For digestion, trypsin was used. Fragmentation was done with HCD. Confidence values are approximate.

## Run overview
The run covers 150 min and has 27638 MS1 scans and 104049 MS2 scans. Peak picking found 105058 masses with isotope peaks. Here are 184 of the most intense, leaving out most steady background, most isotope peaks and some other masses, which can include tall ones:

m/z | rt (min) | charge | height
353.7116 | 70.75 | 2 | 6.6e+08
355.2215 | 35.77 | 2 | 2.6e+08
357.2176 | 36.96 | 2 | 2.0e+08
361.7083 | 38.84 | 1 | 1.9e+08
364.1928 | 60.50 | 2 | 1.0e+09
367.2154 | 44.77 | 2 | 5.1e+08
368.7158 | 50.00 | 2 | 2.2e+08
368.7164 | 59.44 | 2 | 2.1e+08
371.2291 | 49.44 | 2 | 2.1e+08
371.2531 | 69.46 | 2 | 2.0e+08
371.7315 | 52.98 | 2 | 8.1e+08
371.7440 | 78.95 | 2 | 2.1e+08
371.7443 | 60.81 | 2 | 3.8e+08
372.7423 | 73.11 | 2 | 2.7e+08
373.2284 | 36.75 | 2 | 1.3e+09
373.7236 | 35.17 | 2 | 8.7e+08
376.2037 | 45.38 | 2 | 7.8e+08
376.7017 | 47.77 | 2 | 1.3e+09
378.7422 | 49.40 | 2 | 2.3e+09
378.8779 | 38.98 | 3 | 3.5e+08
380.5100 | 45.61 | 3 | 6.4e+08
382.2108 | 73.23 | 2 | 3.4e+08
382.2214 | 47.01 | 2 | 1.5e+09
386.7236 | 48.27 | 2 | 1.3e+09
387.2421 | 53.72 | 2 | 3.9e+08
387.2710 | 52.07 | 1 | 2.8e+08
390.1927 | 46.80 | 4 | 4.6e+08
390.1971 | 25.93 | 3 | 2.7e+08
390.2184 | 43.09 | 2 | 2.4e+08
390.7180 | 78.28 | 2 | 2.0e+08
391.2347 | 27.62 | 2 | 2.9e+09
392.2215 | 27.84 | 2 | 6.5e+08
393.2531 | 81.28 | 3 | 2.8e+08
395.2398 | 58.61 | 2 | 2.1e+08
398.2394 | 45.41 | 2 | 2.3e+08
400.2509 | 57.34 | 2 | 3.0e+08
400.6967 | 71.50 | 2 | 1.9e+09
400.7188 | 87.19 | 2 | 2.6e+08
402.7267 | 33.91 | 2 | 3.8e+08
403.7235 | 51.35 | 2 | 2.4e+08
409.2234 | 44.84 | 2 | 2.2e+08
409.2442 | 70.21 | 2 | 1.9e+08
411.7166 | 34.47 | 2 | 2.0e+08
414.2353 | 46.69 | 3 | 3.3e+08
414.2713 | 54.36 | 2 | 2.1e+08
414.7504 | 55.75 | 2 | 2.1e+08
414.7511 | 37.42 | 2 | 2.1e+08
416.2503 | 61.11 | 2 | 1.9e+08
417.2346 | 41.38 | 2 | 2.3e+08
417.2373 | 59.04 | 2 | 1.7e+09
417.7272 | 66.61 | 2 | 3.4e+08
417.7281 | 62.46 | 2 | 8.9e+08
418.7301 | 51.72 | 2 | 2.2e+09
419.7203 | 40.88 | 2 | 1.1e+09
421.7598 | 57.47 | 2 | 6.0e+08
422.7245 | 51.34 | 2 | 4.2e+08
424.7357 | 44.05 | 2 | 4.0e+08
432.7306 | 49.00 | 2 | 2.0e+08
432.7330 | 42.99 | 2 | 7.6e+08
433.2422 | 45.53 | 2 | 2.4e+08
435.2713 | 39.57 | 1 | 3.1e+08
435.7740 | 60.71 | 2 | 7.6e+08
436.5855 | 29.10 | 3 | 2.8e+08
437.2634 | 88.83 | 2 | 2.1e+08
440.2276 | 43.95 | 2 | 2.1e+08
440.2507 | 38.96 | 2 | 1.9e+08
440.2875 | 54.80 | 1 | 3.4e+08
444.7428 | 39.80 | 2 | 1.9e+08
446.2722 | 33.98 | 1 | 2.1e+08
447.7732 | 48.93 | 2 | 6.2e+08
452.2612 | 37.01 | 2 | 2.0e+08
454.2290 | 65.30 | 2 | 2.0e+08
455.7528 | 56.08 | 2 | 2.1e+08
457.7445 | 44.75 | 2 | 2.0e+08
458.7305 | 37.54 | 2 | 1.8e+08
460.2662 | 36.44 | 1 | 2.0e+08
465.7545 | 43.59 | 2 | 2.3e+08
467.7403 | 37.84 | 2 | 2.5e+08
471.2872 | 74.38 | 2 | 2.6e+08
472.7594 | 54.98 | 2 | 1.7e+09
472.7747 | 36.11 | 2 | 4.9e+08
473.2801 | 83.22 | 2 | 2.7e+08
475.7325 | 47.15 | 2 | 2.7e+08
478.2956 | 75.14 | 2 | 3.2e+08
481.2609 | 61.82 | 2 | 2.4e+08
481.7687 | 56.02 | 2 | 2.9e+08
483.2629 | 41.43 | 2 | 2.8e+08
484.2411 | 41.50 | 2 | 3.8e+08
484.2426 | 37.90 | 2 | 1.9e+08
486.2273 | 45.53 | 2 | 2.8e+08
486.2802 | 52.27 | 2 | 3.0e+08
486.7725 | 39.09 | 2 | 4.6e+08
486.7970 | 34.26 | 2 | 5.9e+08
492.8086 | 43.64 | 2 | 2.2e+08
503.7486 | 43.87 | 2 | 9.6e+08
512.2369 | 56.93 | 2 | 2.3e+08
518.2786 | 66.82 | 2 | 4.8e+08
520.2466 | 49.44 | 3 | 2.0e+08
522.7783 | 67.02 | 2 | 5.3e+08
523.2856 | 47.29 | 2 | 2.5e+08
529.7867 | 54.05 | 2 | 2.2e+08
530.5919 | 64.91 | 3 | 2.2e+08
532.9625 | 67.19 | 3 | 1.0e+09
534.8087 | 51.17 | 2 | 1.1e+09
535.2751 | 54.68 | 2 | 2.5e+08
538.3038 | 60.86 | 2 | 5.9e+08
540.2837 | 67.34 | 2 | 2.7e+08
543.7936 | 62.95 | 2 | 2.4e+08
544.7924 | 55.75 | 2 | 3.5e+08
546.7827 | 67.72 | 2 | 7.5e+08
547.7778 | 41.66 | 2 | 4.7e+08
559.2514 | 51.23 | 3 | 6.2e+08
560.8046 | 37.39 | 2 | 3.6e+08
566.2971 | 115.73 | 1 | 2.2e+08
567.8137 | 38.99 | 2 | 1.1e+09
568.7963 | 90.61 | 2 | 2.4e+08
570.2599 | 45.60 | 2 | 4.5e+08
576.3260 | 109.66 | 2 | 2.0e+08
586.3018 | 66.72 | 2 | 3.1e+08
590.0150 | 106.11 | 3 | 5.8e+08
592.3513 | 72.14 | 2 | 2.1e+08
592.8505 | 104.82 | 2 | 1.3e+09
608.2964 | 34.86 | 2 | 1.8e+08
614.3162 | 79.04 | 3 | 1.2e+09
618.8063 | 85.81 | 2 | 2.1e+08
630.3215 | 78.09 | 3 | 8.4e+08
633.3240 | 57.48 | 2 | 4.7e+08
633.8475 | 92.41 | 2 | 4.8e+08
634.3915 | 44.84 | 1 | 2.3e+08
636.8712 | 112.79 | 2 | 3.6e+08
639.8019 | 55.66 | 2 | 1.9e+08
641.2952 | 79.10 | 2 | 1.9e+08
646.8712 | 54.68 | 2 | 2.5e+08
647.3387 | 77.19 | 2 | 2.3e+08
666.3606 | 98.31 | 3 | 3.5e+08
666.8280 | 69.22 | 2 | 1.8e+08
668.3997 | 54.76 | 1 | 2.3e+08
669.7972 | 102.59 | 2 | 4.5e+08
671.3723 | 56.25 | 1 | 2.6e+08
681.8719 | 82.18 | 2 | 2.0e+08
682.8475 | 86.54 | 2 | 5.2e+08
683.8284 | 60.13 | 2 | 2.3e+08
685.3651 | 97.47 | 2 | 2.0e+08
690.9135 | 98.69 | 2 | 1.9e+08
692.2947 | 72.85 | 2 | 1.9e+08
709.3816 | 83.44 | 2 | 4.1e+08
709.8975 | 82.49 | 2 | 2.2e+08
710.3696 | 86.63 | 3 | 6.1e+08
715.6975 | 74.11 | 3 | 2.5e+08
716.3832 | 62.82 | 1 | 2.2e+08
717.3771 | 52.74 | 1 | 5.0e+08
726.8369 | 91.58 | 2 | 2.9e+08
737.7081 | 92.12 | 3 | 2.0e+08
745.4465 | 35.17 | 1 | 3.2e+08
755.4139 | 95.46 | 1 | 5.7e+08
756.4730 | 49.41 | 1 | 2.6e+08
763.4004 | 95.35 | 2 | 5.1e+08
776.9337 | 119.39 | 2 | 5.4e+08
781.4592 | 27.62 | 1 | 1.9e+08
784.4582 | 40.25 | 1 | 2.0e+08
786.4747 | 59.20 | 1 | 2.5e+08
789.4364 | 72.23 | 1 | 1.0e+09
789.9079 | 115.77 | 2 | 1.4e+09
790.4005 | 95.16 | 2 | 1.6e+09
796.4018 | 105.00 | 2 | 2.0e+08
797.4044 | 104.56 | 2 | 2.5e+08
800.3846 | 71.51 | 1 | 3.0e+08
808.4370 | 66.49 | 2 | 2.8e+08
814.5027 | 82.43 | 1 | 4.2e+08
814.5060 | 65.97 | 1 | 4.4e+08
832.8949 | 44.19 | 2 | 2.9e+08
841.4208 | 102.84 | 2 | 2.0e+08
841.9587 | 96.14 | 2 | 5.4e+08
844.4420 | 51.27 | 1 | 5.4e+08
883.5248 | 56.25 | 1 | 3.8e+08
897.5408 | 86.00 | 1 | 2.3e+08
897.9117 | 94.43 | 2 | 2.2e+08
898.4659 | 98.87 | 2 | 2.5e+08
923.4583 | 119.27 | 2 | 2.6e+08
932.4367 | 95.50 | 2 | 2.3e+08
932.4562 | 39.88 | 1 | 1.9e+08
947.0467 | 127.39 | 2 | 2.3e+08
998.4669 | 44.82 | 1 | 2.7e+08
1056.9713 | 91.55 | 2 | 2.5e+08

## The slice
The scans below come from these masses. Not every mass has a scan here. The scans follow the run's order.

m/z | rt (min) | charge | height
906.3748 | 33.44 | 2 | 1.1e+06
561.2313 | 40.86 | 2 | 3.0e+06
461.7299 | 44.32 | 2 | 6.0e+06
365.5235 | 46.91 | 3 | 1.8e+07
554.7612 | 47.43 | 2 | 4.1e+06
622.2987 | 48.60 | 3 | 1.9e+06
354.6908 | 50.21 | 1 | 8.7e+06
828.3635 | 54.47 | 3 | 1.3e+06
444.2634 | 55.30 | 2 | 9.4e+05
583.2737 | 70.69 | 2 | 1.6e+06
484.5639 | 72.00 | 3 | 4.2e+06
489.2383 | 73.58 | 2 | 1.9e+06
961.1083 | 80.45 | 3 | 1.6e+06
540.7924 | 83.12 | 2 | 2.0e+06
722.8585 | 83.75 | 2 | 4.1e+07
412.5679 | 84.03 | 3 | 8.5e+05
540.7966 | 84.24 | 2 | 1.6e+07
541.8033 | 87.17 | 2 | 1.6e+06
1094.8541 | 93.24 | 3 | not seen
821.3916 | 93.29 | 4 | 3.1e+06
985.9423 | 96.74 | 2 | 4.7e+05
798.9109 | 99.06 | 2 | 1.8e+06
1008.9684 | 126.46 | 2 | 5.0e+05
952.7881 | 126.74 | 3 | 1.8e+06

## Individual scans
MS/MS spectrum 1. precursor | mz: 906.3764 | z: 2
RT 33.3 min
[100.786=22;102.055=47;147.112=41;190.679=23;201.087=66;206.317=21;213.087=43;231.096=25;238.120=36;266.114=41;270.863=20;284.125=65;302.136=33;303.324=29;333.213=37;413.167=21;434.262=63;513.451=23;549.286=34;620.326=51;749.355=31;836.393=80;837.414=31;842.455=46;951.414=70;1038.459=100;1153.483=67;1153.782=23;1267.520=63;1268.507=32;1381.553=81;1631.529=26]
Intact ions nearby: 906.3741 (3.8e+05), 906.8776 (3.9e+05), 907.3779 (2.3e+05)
Assignments: 147.11: y(1) +K | 333.21: y(3) +SV | 434.26: y(4) +T | 549.29: y(5) +D | 620.33: y(6) +A | 749.36: y(7) +E | 836.39: y(8) +S | 951.41: y(9) +D | 1038.46: y(10) +S | 1153.48: y(11) +D | 1267.52: y(12) +N | 1381.55: y(13) +N | 231.10: b(2) +ET | 302.14: b(3) +A | 213.09: b(2)-18 | 284.13: b(3)-18 | 413.17: b(4)-18 | 102.06: a(1) | 201.09: internal AE
Assignment: ETAENNDSDSEADTSVK (confidence 99%)

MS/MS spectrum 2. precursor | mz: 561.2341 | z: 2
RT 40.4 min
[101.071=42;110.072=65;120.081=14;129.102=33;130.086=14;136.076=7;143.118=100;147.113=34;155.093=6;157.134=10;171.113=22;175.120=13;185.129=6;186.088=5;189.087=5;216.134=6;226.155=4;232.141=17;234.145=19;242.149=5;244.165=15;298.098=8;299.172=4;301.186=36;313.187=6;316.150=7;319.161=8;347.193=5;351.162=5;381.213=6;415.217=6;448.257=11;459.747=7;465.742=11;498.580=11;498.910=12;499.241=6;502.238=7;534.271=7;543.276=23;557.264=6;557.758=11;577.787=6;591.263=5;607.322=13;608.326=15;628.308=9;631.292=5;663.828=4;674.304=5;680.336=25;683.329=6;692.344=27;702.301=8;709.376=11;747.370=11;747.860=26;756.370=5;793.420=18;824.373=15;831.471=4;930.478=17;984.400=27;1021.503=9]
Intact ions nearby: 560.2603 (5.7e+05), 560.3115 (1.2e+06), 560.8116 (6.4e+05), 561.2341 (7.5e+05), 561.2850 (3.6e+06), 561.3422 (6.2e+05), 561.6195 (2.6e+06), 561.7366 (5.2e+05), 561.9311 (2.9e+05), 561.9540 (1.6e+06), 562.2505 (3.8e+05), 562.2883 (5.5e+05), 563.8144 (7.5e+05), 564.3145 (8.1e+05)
Assignments: 175.12: y(1) +R | 824.37: y(6) | 984.40: y(7) +C(cam) | 298.10: b(2) +HC(cam) | 110.07: Imm-H | 120.08: Imm-F
Assignment: HC(cam)NC(cam)IFDR (confidence 90%)

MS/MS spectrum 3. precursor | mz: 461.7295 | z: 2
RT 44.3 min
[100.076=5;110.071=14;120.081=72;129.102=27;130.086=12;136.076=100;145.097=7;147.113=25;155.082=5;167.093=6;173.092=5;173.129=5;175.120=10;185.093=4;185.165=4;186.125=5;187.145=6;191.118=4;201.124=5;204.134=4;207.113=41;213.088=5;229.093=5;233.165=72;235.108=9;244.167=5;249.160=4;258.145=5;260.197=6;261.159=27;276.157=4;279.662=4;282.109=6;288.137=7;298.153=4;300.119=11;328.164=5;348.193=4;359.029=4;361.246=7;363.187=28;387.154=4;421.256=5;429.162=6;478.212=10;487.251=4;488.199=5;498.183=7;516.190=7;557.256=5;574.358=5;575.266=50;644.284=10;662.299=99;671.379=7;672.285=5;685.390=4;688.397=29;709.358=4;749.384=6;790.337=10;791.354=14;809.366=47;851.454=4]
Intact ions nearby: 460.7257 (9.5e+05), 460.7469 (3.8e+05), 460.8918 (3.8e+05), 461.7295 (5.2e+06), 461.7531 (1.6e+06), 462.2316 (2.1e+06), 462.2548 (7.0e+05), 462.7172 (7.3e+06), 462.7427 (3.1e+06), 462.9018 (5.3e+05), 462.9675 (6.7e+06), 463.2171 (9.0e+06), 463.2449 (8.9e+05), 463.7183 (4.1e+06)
Assignments: 147.11: y(1) +K | 276.16: y(2) +E | 363.19: y(3) +S | 478.21: y(4) +D | 575.27: y(5) +P | 288.14: y(5)^2 | 662.30: y(6) +S | 809.37: y(7) +F | 261.16: b(2) +IF | 348.19: b(3) +S | 129.10: y(1)-18 | 130.09: y(1)-17 | 258.15: y(2)-18 | 557.26: y(5)-18 | 644.28: y(6)-18 | 791.35: y(7)-18 | 233.17: a(2) | 185.09: internal SP | 207.11: internal FS-28 | 213.09: internal PD | 235.11: internal FS | 282.11: internal SPD-18 | 300.12: internal SPD | 387.15: internal SPDS | 429.16: internal PDSE | 120.08: Imm-F
Assignment: IFSPDSEK (confidence 99%)

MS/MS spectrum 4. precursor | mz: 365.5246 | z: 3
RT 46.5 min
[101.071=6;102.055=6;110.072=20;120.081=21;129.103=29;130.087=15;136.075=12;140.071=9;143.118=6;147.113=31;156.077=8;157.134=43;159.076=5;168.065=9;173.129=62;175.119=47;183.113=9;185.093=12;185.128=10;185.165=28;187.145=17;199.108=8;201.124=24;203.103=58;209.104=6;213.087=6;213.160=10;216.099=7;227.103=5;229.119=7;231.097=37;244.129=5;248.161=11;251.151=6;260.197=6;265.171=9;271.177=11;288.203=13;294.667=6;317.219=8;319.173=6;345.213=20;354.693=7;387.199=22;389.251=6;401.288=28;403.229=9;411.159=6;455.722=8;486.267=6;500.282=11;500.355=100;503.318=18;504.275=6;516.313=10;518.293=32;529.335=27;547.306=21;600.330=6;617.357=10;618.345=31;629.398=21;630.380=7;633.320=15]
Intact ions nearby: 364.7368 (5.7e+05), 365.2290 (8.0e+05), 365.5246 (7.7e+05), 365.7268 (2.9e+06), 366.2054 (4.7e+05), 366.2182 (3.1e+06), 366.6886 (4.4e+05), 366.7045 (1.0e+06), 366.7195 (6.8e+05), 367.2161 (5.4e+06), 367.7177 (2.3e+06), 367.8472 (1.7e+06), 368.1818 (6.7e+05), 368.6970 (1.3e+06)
Assignments: 175.12: y(1) +R | 387.20: y(3) +PD | 500.28: y(4) +I | 319.17: y(5)^2 +H | 455.72: y(8)^2 +SDA | 185.13: b(2) +AL | 157.13: a(2) | 110.07: Imm-H
Assignment: ALSDAHIPDR (confidence 80%)

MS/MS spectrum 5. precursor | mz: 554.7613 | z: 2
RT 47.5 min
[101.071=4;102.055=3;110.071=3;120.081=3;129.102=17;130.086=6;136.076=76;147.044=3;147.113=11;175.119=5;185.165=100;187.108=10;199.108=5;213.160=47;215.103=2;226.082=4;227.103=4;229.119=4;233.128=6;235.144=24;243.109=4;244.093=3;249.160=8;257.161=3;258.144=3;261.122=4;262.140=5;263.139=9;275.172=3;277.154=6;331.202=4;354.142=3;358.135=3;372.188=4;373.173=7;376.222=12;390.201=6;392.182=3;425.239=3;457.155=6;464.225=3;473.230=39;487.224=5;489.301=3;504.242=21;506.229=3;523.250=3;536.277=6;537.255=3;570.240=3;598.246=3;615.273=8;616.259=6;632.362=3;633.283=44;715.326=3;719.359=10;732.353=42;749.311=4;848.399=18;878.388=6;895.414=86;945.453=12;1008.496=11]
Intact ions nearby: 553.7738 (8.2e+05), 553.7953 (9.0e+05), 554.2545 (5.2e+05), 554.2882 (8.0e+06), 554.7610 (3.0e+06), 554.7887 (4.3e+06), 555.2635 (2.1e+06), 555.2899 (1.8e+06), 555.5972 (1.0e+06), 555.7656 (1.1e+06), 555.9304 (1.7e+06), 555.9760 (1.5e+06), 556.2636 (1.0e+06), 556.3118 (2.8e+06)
Assignments: 147.11: y(1) +K | 275.17: y(2) +Q | 376.22: y(3) +T | 489.30: y(4) +I | 719.36: y(6) +DD | 848.40: y(7) +E | 945.45: y(8) +P | 473.23: y(8)^2 | 261.12: b(2) +YP | 129.10: y(1)-18 | 130.09: y(1)-17 | 257.16: y(2)-18 | 258.14: y(2)-17 | 464.23: y(8)-18^2 | 243.11: b(2)-18 | 233.13: a(2) | 457.16: internal PEDD | 570.24: internal PEDDI | 101.07: Imm-Q | 102.06: Imm-E | 136.08: Imm-Y
Assignment: YPEDDITQK (confidence 99%)
Probable co-eluting peptide: VLYVENQDK, 2+, precursor 554.29. Ions: 213.16: b(2) | 262.14: y(2) | 390.20: y(3) | 504.24: y(4) | 633.28: y(5) | 732.35: y(6) | 895.41: y(7) | 1008.50: y(8)

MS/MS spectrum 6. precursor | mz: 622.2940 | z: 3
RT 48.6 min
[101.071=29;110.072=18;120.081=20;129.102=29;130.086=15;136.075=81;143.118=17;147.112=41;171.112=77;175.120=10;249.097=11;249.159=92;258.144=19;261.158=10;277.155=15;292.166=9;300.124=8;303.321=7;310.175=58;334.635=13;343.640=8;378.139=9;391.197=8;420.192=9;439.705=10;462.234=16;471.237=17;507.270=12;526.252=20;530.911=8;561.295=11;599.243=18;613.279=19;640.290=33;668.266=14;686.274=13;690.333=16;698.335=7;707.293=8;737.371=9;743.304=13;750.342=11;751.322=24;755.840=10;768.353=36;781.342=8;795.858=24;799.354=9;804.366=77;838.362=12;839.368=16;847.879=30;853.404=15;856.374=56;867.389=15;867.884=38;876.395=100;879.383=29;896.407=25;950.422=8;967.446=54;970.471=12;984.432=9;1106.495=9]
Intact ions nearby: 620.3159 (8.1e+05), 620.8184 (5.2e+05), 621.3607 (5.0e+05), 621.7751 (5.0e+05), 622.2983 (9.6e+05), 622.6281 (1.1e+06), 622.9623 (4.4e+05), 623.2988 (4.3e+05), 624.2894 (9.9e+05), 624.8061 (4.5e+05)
Assignments: 147.11: y(1) +K | 310.18: y(2) +Y | 526.25: y(4) +SE | 640.29: y(5) +N | 768.35: y(6) +Q | 896.41: y(7) +Q | 698.34: y(11)^2 | 755.84: y(12)^2 +D | 804.37: y(13)^2 +P | 847.88: y(14)^2 +S | 876.40: y(15)^2 +G | 171.11: b(2) +LG | 258.14: b(3) +S | 856.37: b(8) | 129.10: y(1)-18 | 130.09: y(1)-17 | 292.17: y(2)-18 | 750.34: y(6)-18 | 751.32: y(6)-17 | 879.38: y(7)-17 | 439.71: y(7)-18^2 | 1106.50: y(9)-18 | 795.86: y(13)-17^2 | 867.39: y(15)-18^2 | 867.88: y(15)-17^2 | 838.36: b(8)-18 | 143.12: a(2) | 599.24: internal PDRDD | 101.07: Imm-Q | 136.08: Imm-Y
Assignment: LGSPDRDDIQQNSEYK (confidence 99%)
Probable co-eluting peptide: YINYESNVNK, 2+, precursor 622.30. Ions: 277.16: b(2) | 391.20: b(3) | 561.30: y(5) | 853.40: y(7) | 967.45: y(8)

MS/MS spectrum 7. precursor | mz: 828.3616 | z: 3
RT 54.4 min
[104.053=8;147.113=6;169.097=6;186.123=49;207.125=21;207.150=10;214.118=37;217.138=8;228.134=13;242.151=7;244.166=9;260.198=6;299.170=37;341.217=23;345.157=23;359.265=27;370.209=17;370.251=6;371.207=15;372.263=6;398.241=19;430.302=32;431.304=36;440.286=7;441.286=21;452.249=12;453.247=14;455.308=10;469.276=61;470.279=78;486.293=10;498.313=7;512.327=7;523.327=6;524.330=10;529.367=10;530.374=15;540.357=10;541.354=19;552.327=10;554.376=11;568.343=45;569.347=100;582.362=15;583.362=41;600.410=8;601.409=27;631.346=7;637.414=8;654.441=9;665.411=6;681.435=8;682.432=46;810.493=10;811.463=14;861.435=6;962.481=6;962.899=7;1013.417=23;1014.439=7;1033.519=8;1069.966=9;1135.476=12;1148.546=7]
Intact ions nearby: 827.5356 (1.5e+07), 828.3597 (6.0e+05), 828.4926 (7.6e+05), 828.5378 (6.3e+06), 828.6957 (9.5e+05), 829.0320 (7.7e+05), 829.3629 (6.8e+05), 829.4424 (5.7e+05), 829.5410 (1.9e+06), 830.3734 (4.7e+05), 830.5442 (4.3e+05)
Assignments: 147.11: y(1) +K | 244.17: y(2) +P | 372.26: y(3) +K | 631.35: y(6) +SGD | 861.44: y(8) +TE | 962.48: y(9) +T | 1033.52: y(10) +A | 1148.55: y(11) +D | 962.90: y(18)^2 | 1013.42: y(19)^2 +T | 1069.97: y(20)^2 +I | 1135.48: y(21)^2 +M | 214.12: b(2) +NV | 345.16: b(3) +M | 469.28: y(4)-18 | 186.12: a(2) | 104.05: Imm-M
Assignment: NVMITTDDDSDQDATTESGDKPK (confidence 99%)

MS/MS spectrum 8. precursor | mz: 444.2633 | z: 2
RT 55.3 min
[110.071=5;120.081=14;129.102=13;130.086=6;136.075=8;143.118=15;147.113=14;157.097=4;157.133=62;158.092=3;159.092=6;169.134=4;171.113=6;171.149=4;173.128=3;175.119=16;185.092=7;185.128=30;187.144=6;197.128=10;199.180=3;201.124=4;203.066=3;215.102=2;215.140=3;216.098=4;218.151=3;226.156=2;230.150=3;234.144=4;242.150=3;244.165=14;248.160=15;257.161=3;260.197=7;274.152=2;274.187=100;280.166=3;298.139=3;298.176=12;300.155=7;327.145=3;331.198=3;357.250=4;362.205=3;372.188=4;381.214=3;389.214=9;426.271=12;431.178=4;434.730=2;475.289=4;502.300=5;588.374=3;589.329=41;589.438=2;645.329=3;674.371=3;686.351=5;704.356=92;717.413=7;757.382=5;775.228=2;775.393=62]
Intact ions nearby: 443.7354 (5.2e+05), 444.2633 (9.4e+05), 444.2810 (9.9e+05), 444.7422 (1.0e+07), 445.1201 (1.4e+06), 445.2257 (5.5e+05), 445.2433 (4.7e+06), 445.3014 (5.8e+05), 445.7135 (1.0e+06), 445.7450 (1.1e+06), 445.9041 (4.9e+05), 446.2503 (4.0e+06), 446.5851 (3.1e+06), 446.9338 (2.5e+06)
Assignments: 147.11: y(1) +K | 218.15: y(2) +A | 362.21: y(4) +GS | 475.29: y(5) +L | 588.37: y(6) +I | 717.41: y(7) +E | 171.11: b(2) +AV | 300.16: b(3) +E | 129.10: y(1)-18 | 130.09: y(1)-17 | 201.12: y(2)-17 | 143.12: a(2)
Assignment: AVEILGSAK (confidence 90%)

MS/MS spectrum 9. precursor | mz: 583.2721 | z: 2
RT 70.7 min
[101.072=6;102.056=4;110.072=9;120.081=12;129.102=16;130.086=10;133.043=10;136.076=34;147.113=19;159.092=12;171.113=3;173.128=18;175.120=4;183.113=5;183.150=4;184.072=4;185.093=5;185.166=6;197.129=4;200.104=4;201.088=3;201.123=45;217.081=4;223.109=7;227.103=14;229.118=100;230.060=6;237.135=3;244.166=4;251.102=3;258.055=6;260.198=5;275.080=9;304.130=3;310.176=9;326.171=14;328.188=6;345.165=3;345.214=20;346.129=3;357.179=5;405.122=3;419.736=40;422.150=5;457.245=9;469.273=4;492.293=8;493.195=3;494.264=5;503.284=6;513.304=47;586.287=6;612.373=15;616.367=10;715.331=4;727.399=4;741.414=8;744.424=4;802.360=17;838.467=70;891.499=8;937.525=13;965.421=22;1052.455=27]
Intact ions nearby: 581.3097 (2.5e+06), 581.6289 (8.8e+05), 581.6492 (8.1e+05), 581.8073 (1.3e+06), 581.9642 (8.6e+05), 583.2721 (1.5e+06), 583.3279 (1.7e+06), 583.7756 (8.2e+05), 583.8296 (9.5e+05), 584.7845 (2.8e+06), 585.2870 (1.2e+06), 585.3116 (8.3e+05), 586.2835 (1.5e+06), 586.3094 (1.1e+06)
Assignments: 147.11: y(1) +K | 310.18: y(2) +Y | 457.25: y(3) +F | 586.29: y(4) +E | 715.33: y(5) +E | 802.36: y(6) +S | 965.42: y(7) +Y | 1052.46: y(8) +S | 201.12: b(2) +IS | 129.10: y(1)-18 | 130.09: y(1)-17 | 183.11: b(2)-18 | 173.13: a(2) | 493.20: internal SEEF | 102.06: Imm-E | 120.08: Imm-F | 136.08: Imm-Y
Assignment: ISYSEEFYK (confidence 99%)

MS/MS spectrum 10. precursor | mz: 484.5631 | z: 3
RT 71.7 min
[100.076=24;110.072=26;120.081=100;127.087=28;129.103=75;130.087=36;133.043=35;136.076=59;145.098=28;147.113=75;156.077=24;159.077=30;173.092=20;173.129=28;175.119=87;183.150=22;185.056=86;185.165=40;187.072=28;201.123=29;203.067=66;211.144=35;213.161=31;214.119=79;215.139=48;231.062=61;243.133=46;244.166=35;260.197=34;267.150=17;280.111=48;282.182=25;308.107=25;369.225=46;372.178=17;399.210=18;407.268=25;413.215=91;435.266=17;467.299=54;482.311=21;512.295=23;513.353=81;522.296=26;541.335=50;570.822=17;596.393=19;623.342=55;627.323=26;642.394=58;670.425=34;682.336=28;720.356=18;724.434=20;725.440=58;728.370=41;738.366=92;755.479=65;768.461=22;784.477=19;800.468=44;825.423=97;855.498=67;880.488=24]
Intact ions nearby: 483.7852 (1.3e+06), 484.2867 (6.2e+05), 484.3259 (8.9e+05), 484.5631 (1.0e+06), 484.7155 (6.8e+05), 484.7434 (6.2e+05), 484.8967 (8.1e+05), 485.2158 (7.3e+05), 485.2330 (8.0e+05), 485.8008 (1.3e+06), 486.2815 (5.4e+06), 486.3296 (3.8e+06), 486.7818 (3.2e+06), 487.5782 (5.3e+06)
Assignments: 175.12: y(1) +R | 399.21: y(3) +HS | 512.30: y(4) +I | 627.32: y(5) +D | 728.37: y(6) +T | 825.42: y(7) +P | 413.22: y(7)^2 | 173.09: b(2) +AT | 145.10: a(2) | 110.07: Imm-H | 120.08: Imm-F | 133.04: Imm-C(cam)
Assignment: ATC(cam)FFPTDIHSR (confidence 99%)

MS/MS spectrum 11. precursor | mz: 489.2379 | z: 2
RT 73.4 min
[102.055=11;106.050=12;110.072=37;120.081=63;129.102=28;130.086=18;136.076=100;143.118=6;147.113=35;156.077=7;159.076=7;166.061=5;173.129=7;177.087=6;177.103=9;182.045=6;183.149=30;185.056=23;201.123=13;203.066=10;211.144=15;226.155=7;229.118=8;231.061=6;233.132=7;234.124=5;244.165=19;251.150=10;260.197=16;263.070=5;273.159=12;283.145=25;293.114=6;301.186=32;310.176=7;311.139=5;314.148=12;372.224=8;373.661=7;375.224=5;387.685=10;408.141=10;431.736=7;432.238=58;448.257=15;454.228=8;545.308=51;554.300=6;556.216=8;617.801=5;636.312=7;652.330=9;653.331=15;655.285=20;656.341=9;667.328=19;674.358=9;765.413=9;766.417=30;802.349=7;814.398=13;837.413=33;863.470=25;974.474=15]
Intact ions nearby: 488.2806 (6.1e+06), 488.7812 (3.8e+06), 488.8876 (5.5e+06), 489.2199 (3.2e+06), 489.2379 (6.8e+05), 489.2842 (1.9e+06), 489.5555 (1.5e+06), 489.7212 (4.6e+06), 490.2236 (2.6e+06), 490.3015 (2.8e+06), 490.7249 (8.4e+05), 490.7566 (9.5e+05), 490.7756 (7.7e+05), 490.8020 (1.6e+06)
Assignments: 147.11: y(1) +K | 260.20: y(2) +L | 375.22: y(3) +D | 667.33: y(5) +YE | 814.40: y(6) +F | 311.14: b(2) +YF | 129.10: y(1)-18 | 130.09: y(1)-17 | 283.15: a(2) | 408.14: internal YED | 102.06: Imm-E | 120.08: Imm-F | 136.08: Imm-Y
Assignment: YFYEDLK (confidence 85%)

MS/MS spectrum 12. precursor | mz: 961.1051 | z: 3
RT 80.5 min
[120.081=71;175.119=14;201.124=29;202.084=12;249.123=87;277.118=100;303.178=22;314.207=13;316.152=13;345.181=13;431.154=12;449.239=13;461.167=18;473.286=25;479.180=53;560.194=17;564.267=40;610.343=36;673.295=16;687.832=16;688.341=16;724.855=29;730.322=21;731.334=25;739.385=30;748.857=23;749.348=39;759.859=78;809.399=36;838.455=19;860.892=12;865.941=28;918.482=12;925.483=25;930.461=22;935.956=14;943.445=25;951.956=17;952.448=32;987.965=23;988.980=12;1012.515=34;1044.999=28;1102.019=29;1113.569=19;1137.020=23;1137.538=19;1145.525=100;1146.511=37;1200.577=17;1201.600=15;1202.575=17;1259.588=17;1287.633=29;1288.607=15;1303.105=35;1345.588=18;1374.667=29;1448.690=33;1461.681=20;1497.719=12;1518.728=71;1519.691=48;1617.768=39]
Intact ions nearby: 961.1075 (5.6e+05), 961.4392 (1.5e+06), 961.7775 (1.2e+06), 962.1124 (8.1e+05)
Assignments: 175.12: y(1) +R | 303.18: y(3) +GA | 473.29: y(5) +GL | 610.34: y(6) +H | 739.39: y(7) +E | 838.46: y(8) +V | 925.48: y(9) +S | 1012.52: y(10) +S | 1113.57: y(11) +T | 1287.63: y(13) +SS | 1374.67: y(14) +S | 687.83: y(14)^2 | 1461.68: y(15) +S | 1518.73: y(16) +G | 759.86: y(16)^2 | 1617.77: y(17) +V | 809.40: y(17)^2 | 865.94: y(18)^2 +I | 930.46: y(19)^2 +E | 987.97: y(20)^2 +D | 1045.00: y(21)^2 +N | 1102.02: y(22)^2 +N | 1145.53: y(23)^2 +S | 1259.59: y(25)^2 +DI | 1303.11: y(26)^2 +S | 277.12: b(2) +FE | 479.18: b(4) +SD | 1137.02: y(23)-17^2 | 461.17: b(4)-18 | 1345.59: b(12)-18 | 249.12: a(2) | 201.12: internal IS | 202.08: internal SN | 316.15: internal SDI | 431.15: internal SNND | 120.08: Imm-F
Assignment: FESDISNNDEIVGSSSSTSSVEHGLGAR (confidence 99%)

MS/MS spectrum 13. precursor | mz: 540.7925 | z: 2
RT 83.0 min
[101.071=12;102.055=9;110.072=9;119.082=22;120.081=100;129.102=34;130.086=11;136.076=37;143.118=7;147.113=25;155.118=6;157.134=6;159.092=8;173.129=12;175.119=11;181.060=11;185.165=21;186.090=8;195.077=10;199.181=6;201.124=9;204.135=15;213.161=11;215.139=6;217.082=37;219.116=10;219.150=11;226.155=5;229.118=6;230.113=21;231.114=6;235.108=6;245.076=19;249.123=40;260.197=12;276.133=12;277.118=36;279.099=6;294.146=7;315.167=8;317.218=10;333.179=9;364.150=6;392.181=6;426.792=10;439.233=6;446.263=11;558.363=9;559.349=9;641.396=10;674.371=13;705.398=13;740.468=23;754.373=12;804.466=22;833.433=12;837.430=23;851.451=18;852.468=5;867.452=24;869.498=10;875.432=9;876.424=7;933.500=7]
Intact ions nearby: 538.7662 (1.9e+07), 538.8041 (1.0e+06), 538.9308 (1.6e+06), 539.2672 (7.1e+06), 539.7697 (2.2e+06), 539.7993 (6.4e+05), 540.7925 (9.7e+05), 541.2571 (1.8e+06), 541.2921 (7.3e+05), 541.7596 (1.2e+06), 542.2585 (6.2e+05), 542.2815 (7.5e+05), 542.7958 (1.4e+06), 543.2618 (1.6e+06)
Assignments: 147.11: y(1) +K | 260.20: y(2) +I | 317.22: y(3) +G | 558.36: y(5) +LQ | 705.40: y(6) +M(ox) | 804.47: y(7) +V | 933.50: y(8) +E | 277.12: b(2) +FE | 129.10: y(1)-18 | 130.09: y(1)-17 | 641.40: y(6)-64 | 740.47: y(7)-64 | 249.12: a(2) | 101.07: Imm-Q | 102.06: Imm-E | 120.08: Imm-F
Assignment: FEVM(ox)LQGIK (confidence 99%)
Probable co-eluting peptide: DEYDILEGK, 2+, precursor 541.25. Ions: 204.14: y(2) | 245.08: b(2) | 333.18: y(3) | 446.26: y(4) | 559.35: y(5) | 674.37: y(6) | 837.43: y(7)

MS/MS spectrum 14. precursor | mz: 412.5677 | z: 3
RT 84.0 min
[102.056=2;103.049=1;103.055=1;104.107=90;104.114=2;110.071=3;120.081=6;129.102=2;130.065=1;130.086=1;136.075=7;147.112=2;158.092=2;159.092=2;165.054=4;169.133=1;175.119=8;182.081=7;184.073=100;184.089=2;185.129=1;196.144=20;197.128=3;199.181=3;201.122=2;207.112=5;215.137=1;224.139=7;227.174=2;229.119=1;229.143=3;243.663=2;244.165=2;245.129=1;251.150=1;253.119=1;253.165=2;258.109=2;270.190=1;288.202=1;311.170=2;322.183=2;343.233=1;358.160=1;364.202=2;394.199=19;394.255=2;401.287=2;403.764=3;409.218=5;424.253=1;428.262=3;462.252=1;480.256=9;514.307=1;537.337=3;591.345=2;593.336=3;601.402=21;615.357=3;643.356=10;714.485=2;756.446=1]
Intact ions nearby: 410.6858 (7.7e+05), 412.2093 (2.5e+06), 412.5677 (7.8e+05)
Assignments: 175.12: y(1) +R | 322.18: y(2) +F | 409.22: y(3) +S | 480.26: y(4) +A | 593.34: y(5) +I | 270.19: b(2) +LR | 514.31: b(4) +PF | 643.36: b(5) +E | 756.45: b(6) +I | 158.09: y(1)-17 | 462.25: y(4)-18 | 253.17: b(2)-17 | 615.36: a(5) | 102.06: Imm-E | 120.08: Imm-F
Assignment: LRPFEIASFR (confidence 90%)

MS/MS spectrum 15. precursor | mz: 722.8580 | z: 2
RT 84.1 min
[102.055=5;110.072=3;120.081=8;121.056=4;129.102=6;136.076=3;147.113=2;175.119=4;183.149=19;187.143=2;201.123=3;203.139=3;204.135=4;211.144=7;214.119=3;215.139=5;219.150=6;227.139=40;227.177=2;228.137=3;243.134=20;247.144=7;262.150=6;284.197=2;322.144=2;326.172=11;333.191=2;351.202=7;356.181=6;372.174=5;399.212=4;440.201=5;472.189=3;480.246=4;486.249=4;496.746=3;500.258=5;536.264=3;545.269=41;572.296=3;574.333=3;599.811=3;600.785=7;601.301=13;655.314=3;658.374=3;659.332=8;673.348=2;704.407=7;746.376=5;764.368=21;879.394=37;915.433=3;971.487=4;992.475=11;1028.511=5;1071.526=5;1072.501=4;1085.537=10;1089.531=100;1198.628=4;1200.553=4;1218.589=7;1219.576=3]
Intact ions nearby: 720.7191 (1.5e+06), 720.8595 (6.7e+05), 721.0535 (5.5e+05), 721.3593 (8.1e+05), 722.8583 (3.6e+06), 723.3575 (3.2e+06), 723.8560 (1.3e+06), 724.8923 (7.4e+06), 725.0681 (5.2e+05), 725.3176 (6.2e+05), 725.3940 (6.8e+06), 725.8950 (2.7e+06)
Assignments: 175.12: y(1) +R | 262.15: y(2) +S | 399.21: y(3) +H | 500.26: y(4) +T | 601.30: y(5) +T | 764.37: y(6) +Y | 879.39: y(7) +D | 440.20: y(7)^2 | 992.48: y(8) +I | 496.75: y(8)^2 | 1089.53: y(9) +P | 545.27: y(9)^2 | 227.14: b(2) +(ac)-AL | 356.18: b(3) +E | 1071.53: y(9)-18 | 1072.50: y(9)-17 | 536.26: y(9)-18^2 | 1200.55: y(10)-18 | 600.79: y(10)-18^2 | 183.15: internal PI-28 | 211.14: internal PI | 215.14: internal LE-28 | 243.13: internal LE | 326.17: internal PID | 102.06: Imm-E | 110.07: Imm-H | 136.08: Imm-Y
Assignment: (ac)-ALEPIDYTTHSR (confidence 99%)

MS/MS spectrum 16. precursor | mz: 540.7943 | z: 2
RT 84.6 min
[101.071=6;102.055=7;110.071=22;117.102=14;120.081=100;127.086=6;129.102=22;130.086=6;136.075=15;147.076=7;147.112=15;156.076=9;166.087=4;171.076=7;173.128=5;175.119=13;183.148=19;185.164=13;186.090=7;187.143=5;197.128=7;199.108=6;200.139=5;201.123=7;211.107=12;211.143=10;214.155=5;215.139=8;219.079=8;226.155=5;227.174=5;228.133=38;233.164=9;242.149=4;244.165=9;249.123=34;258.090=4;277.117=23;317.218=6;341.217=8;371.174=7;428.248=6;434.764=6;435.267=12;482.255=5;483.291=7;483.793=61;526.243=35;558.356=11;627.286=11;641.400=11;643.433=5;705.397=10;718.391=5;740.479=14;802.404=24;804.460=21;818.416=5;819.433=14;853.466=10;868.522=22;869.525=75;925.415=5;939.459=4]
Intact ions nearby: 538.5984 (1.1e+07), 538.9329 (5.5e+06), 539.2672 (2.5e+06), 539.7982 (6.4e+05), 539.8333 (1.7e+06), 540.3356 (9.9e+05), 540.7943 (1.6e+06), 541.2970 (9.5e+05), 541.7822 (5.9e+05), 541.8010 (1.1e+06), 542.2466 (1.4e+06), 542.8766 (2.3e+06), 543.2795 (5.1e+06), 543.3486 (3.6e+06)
Same precursor as scan 13, but 2 min later. Recurring here: scan 13's b(2), y(1), y(3), y(5), y(6) and y(7).
Assignments: 147.11: y(1) +K | 317.22: y(3) +GI | 558.36: y(5) +LQ | 705.40: y(6) +M(ox) | 804.46: y(7) +V | 277.12: b(2) +FE | 129.10: y(1)-18 | 130.09: y(1)-17 | 428.25: y(4)-17 | 641.40: y(6)-64 | 249.12: a(2) | 101.07: Imm-Q | 102.06: Imm-E | 120.08: Imm-F
Assignment: FEVM(ox)LQGIK (confidence 99%)

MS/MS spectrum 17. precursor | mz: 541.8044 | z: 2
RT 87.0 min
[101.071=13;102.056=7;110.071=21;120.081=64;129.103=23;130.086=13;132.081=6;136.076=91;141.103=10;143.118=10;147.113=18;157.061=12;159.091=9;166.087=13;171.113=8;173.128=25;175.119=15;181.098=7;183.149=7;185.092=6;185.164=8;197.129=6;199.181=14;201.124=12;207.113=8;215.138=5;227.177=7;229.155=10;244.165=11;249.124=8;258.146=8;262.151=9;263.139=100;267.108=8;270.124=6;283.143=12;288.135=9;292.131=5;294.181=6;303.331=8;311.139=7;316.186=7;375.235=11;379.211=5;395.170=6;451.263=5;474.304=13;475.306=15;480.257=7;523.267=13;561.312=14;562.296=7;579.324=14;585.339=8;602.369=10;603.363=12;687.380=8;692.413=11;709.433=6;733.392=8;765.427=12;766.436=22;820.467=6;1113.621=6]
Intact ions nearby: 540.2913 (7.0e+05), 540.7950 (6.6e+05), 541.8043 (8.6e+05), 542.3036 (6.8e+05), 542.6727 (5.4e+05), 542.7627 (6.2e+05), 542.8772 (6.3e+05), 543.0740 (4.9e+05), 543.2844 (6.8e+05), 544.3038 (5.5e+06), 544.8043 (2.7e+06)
Assignments: 166.09: y(1) +F | 263.14: y(2) +P | 379.21: b(3) +QLH | 480.26: b(4) +T | 579.32: b(5) +V | 692.41: b(6) +L | 820.47: b(7) +Q | 687.38: y(6)-17 | 561.31: b(5)-18 | 562.30: b(5)-17 | 101.07: a(1) | 110.07: Imm-H | 120.08: Imm-F
Assignment: QLHTVLQPF (confidence 99%)

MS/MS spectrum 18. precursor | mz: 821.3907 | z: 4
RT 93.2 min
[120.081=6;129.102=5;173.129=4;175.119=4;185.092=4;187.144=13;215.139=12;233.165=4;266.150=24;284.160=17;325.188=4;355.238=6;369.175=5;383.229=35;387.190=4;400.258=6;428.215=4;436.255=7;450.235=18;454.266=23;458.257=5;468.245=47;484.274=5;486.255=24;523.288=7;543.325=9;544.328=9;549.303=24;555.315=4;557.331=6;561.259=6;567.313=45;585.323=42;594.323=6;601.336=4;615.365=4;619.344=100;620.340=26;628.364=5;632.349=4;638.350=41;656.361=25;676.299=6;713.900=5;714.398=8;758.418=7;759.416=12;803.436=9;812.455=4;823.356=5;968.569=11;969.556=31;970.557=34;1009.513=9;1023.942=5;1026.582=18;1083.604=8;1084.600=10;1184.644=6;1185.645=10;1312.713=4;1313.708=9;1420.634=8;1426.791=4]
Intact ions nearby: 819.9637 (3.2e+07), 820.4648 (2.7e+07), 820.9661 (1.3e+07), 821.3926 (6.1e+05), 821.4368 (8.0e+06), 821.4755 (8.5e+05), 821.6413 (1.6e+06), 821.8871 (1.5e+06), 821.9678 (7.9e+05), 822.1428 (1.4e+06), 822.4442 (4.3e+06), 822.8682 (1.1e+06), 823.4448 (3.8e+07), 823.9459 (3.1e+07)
Assignments: 175.12: y(1) +R | 561.26: y(5) | 676.30: y(6) +D | 823.36: y(7) +F | 1420.63: y(12) | 1009.51: b(9) | 1023.94: y(17)-17^2 | 233.17: a(2) | 120.08: Imm-F
Assignment: LFNTHPGLEPIQEEEKPEIEEFDAEGER (confidence 60%)

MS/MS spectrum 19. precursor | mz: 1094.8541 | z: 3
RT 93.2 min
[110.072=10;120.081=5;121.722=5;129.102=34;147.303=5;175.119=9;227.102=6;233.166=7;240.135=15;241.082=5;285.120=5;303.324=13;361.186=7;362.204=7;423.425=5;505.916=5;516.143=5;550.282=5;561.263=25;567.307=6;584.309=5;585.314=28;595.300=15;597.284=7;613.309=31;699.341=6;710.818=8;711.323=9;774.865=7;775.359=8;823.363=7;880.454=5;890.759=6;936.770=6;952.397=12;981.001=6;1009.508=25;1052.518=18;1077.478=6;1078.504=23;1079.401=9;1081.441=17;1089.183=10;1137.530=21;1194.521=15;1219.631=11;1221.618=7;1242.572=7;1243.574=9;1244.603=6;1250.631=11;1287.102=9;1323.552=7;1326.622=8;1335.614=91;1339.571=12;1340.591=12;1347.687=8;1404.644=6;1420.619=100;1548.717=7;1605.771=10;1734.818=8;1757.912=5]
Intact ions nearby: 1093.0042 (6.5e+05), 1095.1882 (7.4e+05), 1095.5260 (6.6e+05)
Assignments: 175.12: y(1) +R | 361.19: y(3) +GE | 561.26: y(5) +AE | 823.36: y(7) +FD | 952.40: y(8) +E | 1081.44: y(9) +E | 1194.52: y(10) +I | 1323.55: y(11) +E | 1420.62: y(12) +P | 710.82: y(12)^2 | 1548.72: y(13) +K | 774.87: y(13)^2 | 1137.53: y(19)^2 | 1287.10: y(22)^2 +GLE | 1335.61: y(23)^2 +P | 613.31: b(5) | 880.45: b(8) +PGL | 1009.51: b(9) +E | 1219.63: b(11) +PI | 1347.69: b(12) +Q | 1605.77: b(14) +EE | 1734.82: b(15) +E | 1326.62: y(23)-18^2 | 595.30: b(5)-18 | 1221.62: b(21)-18^2 | 233.17: a(2) | 585.31: a(5) | 1089.18: precursor-17^3 | 227.10: internal EP | 597.28: internal PIQEE | 110.07: Imm-H | 120.08: Imm-F | 711.32: y(12)^2 13C
Assignment: LFNTHPGLEPIQEEEKPEIEEFDAEGER (confidence 99%)

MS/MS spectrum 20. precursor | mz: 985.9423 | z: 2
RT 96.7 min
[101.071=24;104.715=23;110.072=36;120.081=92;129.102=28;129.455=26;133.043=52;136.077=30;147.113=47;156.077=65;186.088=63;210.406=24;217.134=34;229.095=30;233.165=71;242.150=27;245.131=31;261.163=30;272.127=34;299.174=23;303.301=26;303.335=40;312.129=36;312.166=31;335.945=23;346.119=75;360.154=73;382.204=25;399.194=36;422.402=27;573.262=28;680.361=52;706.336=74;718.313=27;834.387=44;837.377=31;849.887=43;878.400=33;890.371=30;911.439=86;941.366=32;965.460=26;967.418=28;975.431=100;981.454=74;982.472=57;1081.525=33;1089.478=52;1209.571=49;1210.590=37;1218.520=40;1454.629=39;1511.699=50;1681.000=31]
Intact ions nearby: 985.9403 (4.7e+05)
Assignments: 156.08: y(1) +H | 312.17: y(3) +GV | 399.19: y(4) +S | 878.40: y(8) | 975.43: y(9) +P | 1089.48: y(10) +N | 1218.52: y(11) +E | 261.16: b(2) +FL | 911.44: y(9)-64 | 573.26: b(5)-17 | 233.17: a(2) | 110.07: Imm-H | 120.08: Imm-F | 136.08: Imm-Y
Assignment: FLNNTYENPFM(ox)NASGVH (confidence 99%)

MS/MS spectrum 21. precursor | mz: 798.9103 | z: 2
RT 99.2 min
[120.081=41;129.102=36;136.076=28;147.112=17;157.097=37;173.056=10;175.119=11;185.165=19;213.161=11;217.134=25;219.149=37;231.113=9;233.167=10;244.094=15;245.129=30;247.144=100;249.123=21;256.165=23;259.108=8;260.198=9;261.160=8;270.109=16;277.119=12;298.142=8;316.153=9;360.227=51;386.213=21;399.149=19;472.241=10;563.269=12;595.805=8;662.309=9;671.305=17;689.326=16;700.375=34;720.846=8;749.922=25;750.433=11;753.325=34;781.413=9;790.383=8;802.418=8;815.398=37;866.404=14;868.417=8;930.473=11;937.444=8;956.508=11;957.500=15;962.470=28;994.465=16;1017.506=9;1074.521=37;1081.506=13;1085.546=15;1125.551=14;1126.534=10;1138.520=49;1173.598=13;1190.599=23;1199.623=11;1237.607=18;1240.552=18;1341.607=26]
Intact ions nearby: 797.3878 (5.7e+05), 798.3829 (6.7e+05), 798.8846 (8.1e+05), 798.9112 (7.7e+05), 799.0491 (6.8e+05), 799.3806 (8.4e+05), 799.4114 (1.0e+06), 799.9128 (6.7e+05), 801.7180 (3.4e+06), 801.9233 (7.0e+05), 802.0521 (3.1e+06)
Assignments: 147.11: y(1) +K | 260.20: y(2) +L | 753.33: y(6) | 866.40: y(7) +I | 937.44: y(8) +A | 994.47: y(9) +G | 1081.51: y(10) +S | 1138.52: y(11) +G | 247.14: b(2) +VF | 360.23: b(3) +L | 1190.60: b(12) | 129.10: y(1)-18 | 689.33: y(6)-64 | 930.47: y(9)-64 | 1017.51: y(10)-64 | 1074.52: y(11)-64 | 1173.60: y(12)-64 | 219.15: a(2) | 120.08: Imm-F
Assignment: VFLVGSGAIGC(cam)EM(ox)LK (confidence 99%)

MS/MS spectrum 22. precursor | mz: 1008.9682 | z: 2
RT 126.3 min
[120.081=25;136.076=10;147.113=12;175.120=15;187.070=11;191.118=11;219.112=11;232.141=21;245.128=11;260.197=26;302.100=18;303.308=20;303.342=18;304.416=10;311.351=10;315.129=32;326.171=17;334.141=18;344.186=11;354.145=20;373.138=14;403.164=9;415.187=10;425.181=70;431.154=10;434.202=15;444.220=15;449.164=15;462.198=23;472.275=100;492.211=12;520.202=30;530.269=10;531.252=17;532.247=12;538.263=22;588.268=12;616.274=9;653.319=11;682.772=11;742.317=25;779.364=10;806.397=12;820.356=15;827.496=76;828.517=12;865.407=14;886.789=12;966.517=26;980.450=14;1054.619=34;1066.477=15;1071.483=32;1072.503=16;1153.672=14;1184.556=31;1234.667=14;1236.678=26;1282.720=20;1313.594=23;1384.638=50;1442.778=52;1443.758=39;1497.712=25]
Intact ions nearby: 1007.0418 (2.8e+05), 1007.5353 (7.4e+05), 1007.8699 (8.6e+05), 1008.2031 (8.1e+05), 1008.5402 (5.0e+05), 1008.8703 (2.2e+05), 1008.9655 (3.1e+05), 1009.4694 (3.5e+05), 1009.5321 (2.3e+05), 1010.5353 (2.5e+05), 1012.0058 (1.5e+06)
Assignments: 147.11: y(1) +K | 742.32: y(6) | 1071.48: y(9) +DTL | 1184.56: y(10) +L | 1313.59: y(11) +E | 1384.64: y(12) +A | 1497.71: y(13) +I | 219.11: b(2) +AF | 334.14: b(3) +D | 449.16: b(4) +D | 520.20: b(5) +A | 431.15: b(4)-18 | 191.12: a(2) | 120.08: Imm-F | 136.08: Imm-Y
Assignment: AFDDAIAELDTLSEESYK (confidence 99%)

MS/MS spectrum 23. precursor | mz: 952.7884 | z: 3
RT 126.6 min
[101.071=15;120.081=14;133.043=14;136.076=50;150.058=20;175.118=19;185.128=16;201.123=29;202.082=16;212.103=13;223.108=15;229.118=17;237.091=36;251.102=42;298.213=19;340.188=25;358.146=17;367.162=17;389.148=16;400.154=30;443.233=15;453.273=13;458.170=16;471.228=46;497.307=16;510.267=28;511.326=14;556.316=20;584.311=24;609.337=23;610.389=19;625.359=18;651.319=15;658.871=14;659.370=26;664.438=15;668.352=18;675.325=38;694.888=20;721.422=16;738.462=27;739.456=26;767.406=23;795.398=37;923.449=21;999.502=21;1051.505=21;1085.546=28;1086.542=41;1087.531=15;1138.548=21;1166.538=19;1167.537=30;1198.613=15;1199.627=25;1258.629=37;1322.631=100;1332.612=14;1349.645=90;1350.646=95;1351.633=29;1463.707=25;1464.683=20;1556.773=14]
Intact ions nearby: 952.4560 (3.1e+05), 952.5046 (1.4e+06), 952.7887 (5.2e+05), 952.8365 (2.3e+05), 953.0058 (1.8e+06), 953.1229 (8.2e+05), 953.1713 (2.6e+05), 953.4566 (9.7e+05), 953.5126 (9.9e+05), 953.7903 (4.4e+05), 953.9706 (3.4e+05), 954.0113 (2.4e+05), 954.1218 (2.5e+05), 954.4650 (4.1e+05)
Assignments: 175.12: y(1) +R | 609.34: y(5) | 795.40: y(7) +GE | 923.45: y(8) +Q | 1051.51: y(10) +GA | 1138.55: y(11) +S | 1349.65: y(13) +PN | 675.33: y(13)^2 | 229.12: b(2) +DL | 389.15: b(3) +C(cam) | 1332.61: y(13)-17 | 458.17: b(4)-18 | 201.12: a(2) | 101.07: Imm-Q | 120.08: Imm-F | 133.04: Imm-C(cam) | 136.08: Imm-Y | 1350.65: y(13) 13C
Assignment: DLC(cam)SITGFDGISLQPNSGAQGEYTGLR (confidence 90%)

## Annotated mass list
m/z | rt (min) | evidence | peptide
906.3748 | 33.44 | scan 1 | ETAENNDSDSEADTSVK
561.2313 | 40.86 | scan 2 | HC(cam)NC(cam)IFDR
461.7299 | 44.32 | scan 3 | IFSPDSEK
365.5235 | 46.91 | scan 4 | ALSDAHIPDR (uncertain)
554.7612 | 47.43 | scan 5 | YPEDDITQK
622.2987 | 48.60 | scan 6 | LGSPDRDDIQQNSEYK
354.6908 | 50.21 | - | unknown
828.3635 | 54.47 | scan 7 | NVMITTDDDSDQDATTESGDKPK
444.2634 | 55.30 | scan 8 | AVEILGSAK
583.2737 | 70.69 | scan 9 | ISYSEEFYK
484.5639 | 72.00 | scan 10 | ATC(cam)FFPTDIHSR
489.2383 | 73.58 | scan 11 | YFYEDLK
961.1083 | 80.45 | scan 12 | FESDISNNDEIVGSSSSTSSVEHGLGAR
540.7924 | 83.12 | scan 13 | FEVM(ox)LQGIK
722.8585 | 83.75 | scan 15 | (ac)-ALEPIDYTTHSR
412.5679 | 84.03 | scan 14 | LRPFEIASFR
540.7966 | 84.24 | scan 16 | FEVM(ox)LQGIK
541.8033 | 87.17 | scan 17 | QLHTVLQPF
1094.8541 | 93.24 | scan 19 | LFNTHPGLEPIQEEEKPEIEEFDAEGER
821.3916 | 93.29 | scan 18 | LFNTHPGLEPIQEEEKPEIEEFDAEGER (uncertain)
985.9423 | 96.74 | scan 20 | FLNNTYENPFM(ox)NASGVH
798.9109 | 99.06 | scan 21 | VFLVGSGAIGC(cam)EM(ox)LK
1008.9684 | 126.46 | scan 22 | AFDDAIAELDTLSEESYK
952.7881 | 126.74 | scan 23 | DLC(cam)SITGFDGISLQPNSGAQGEYTGLR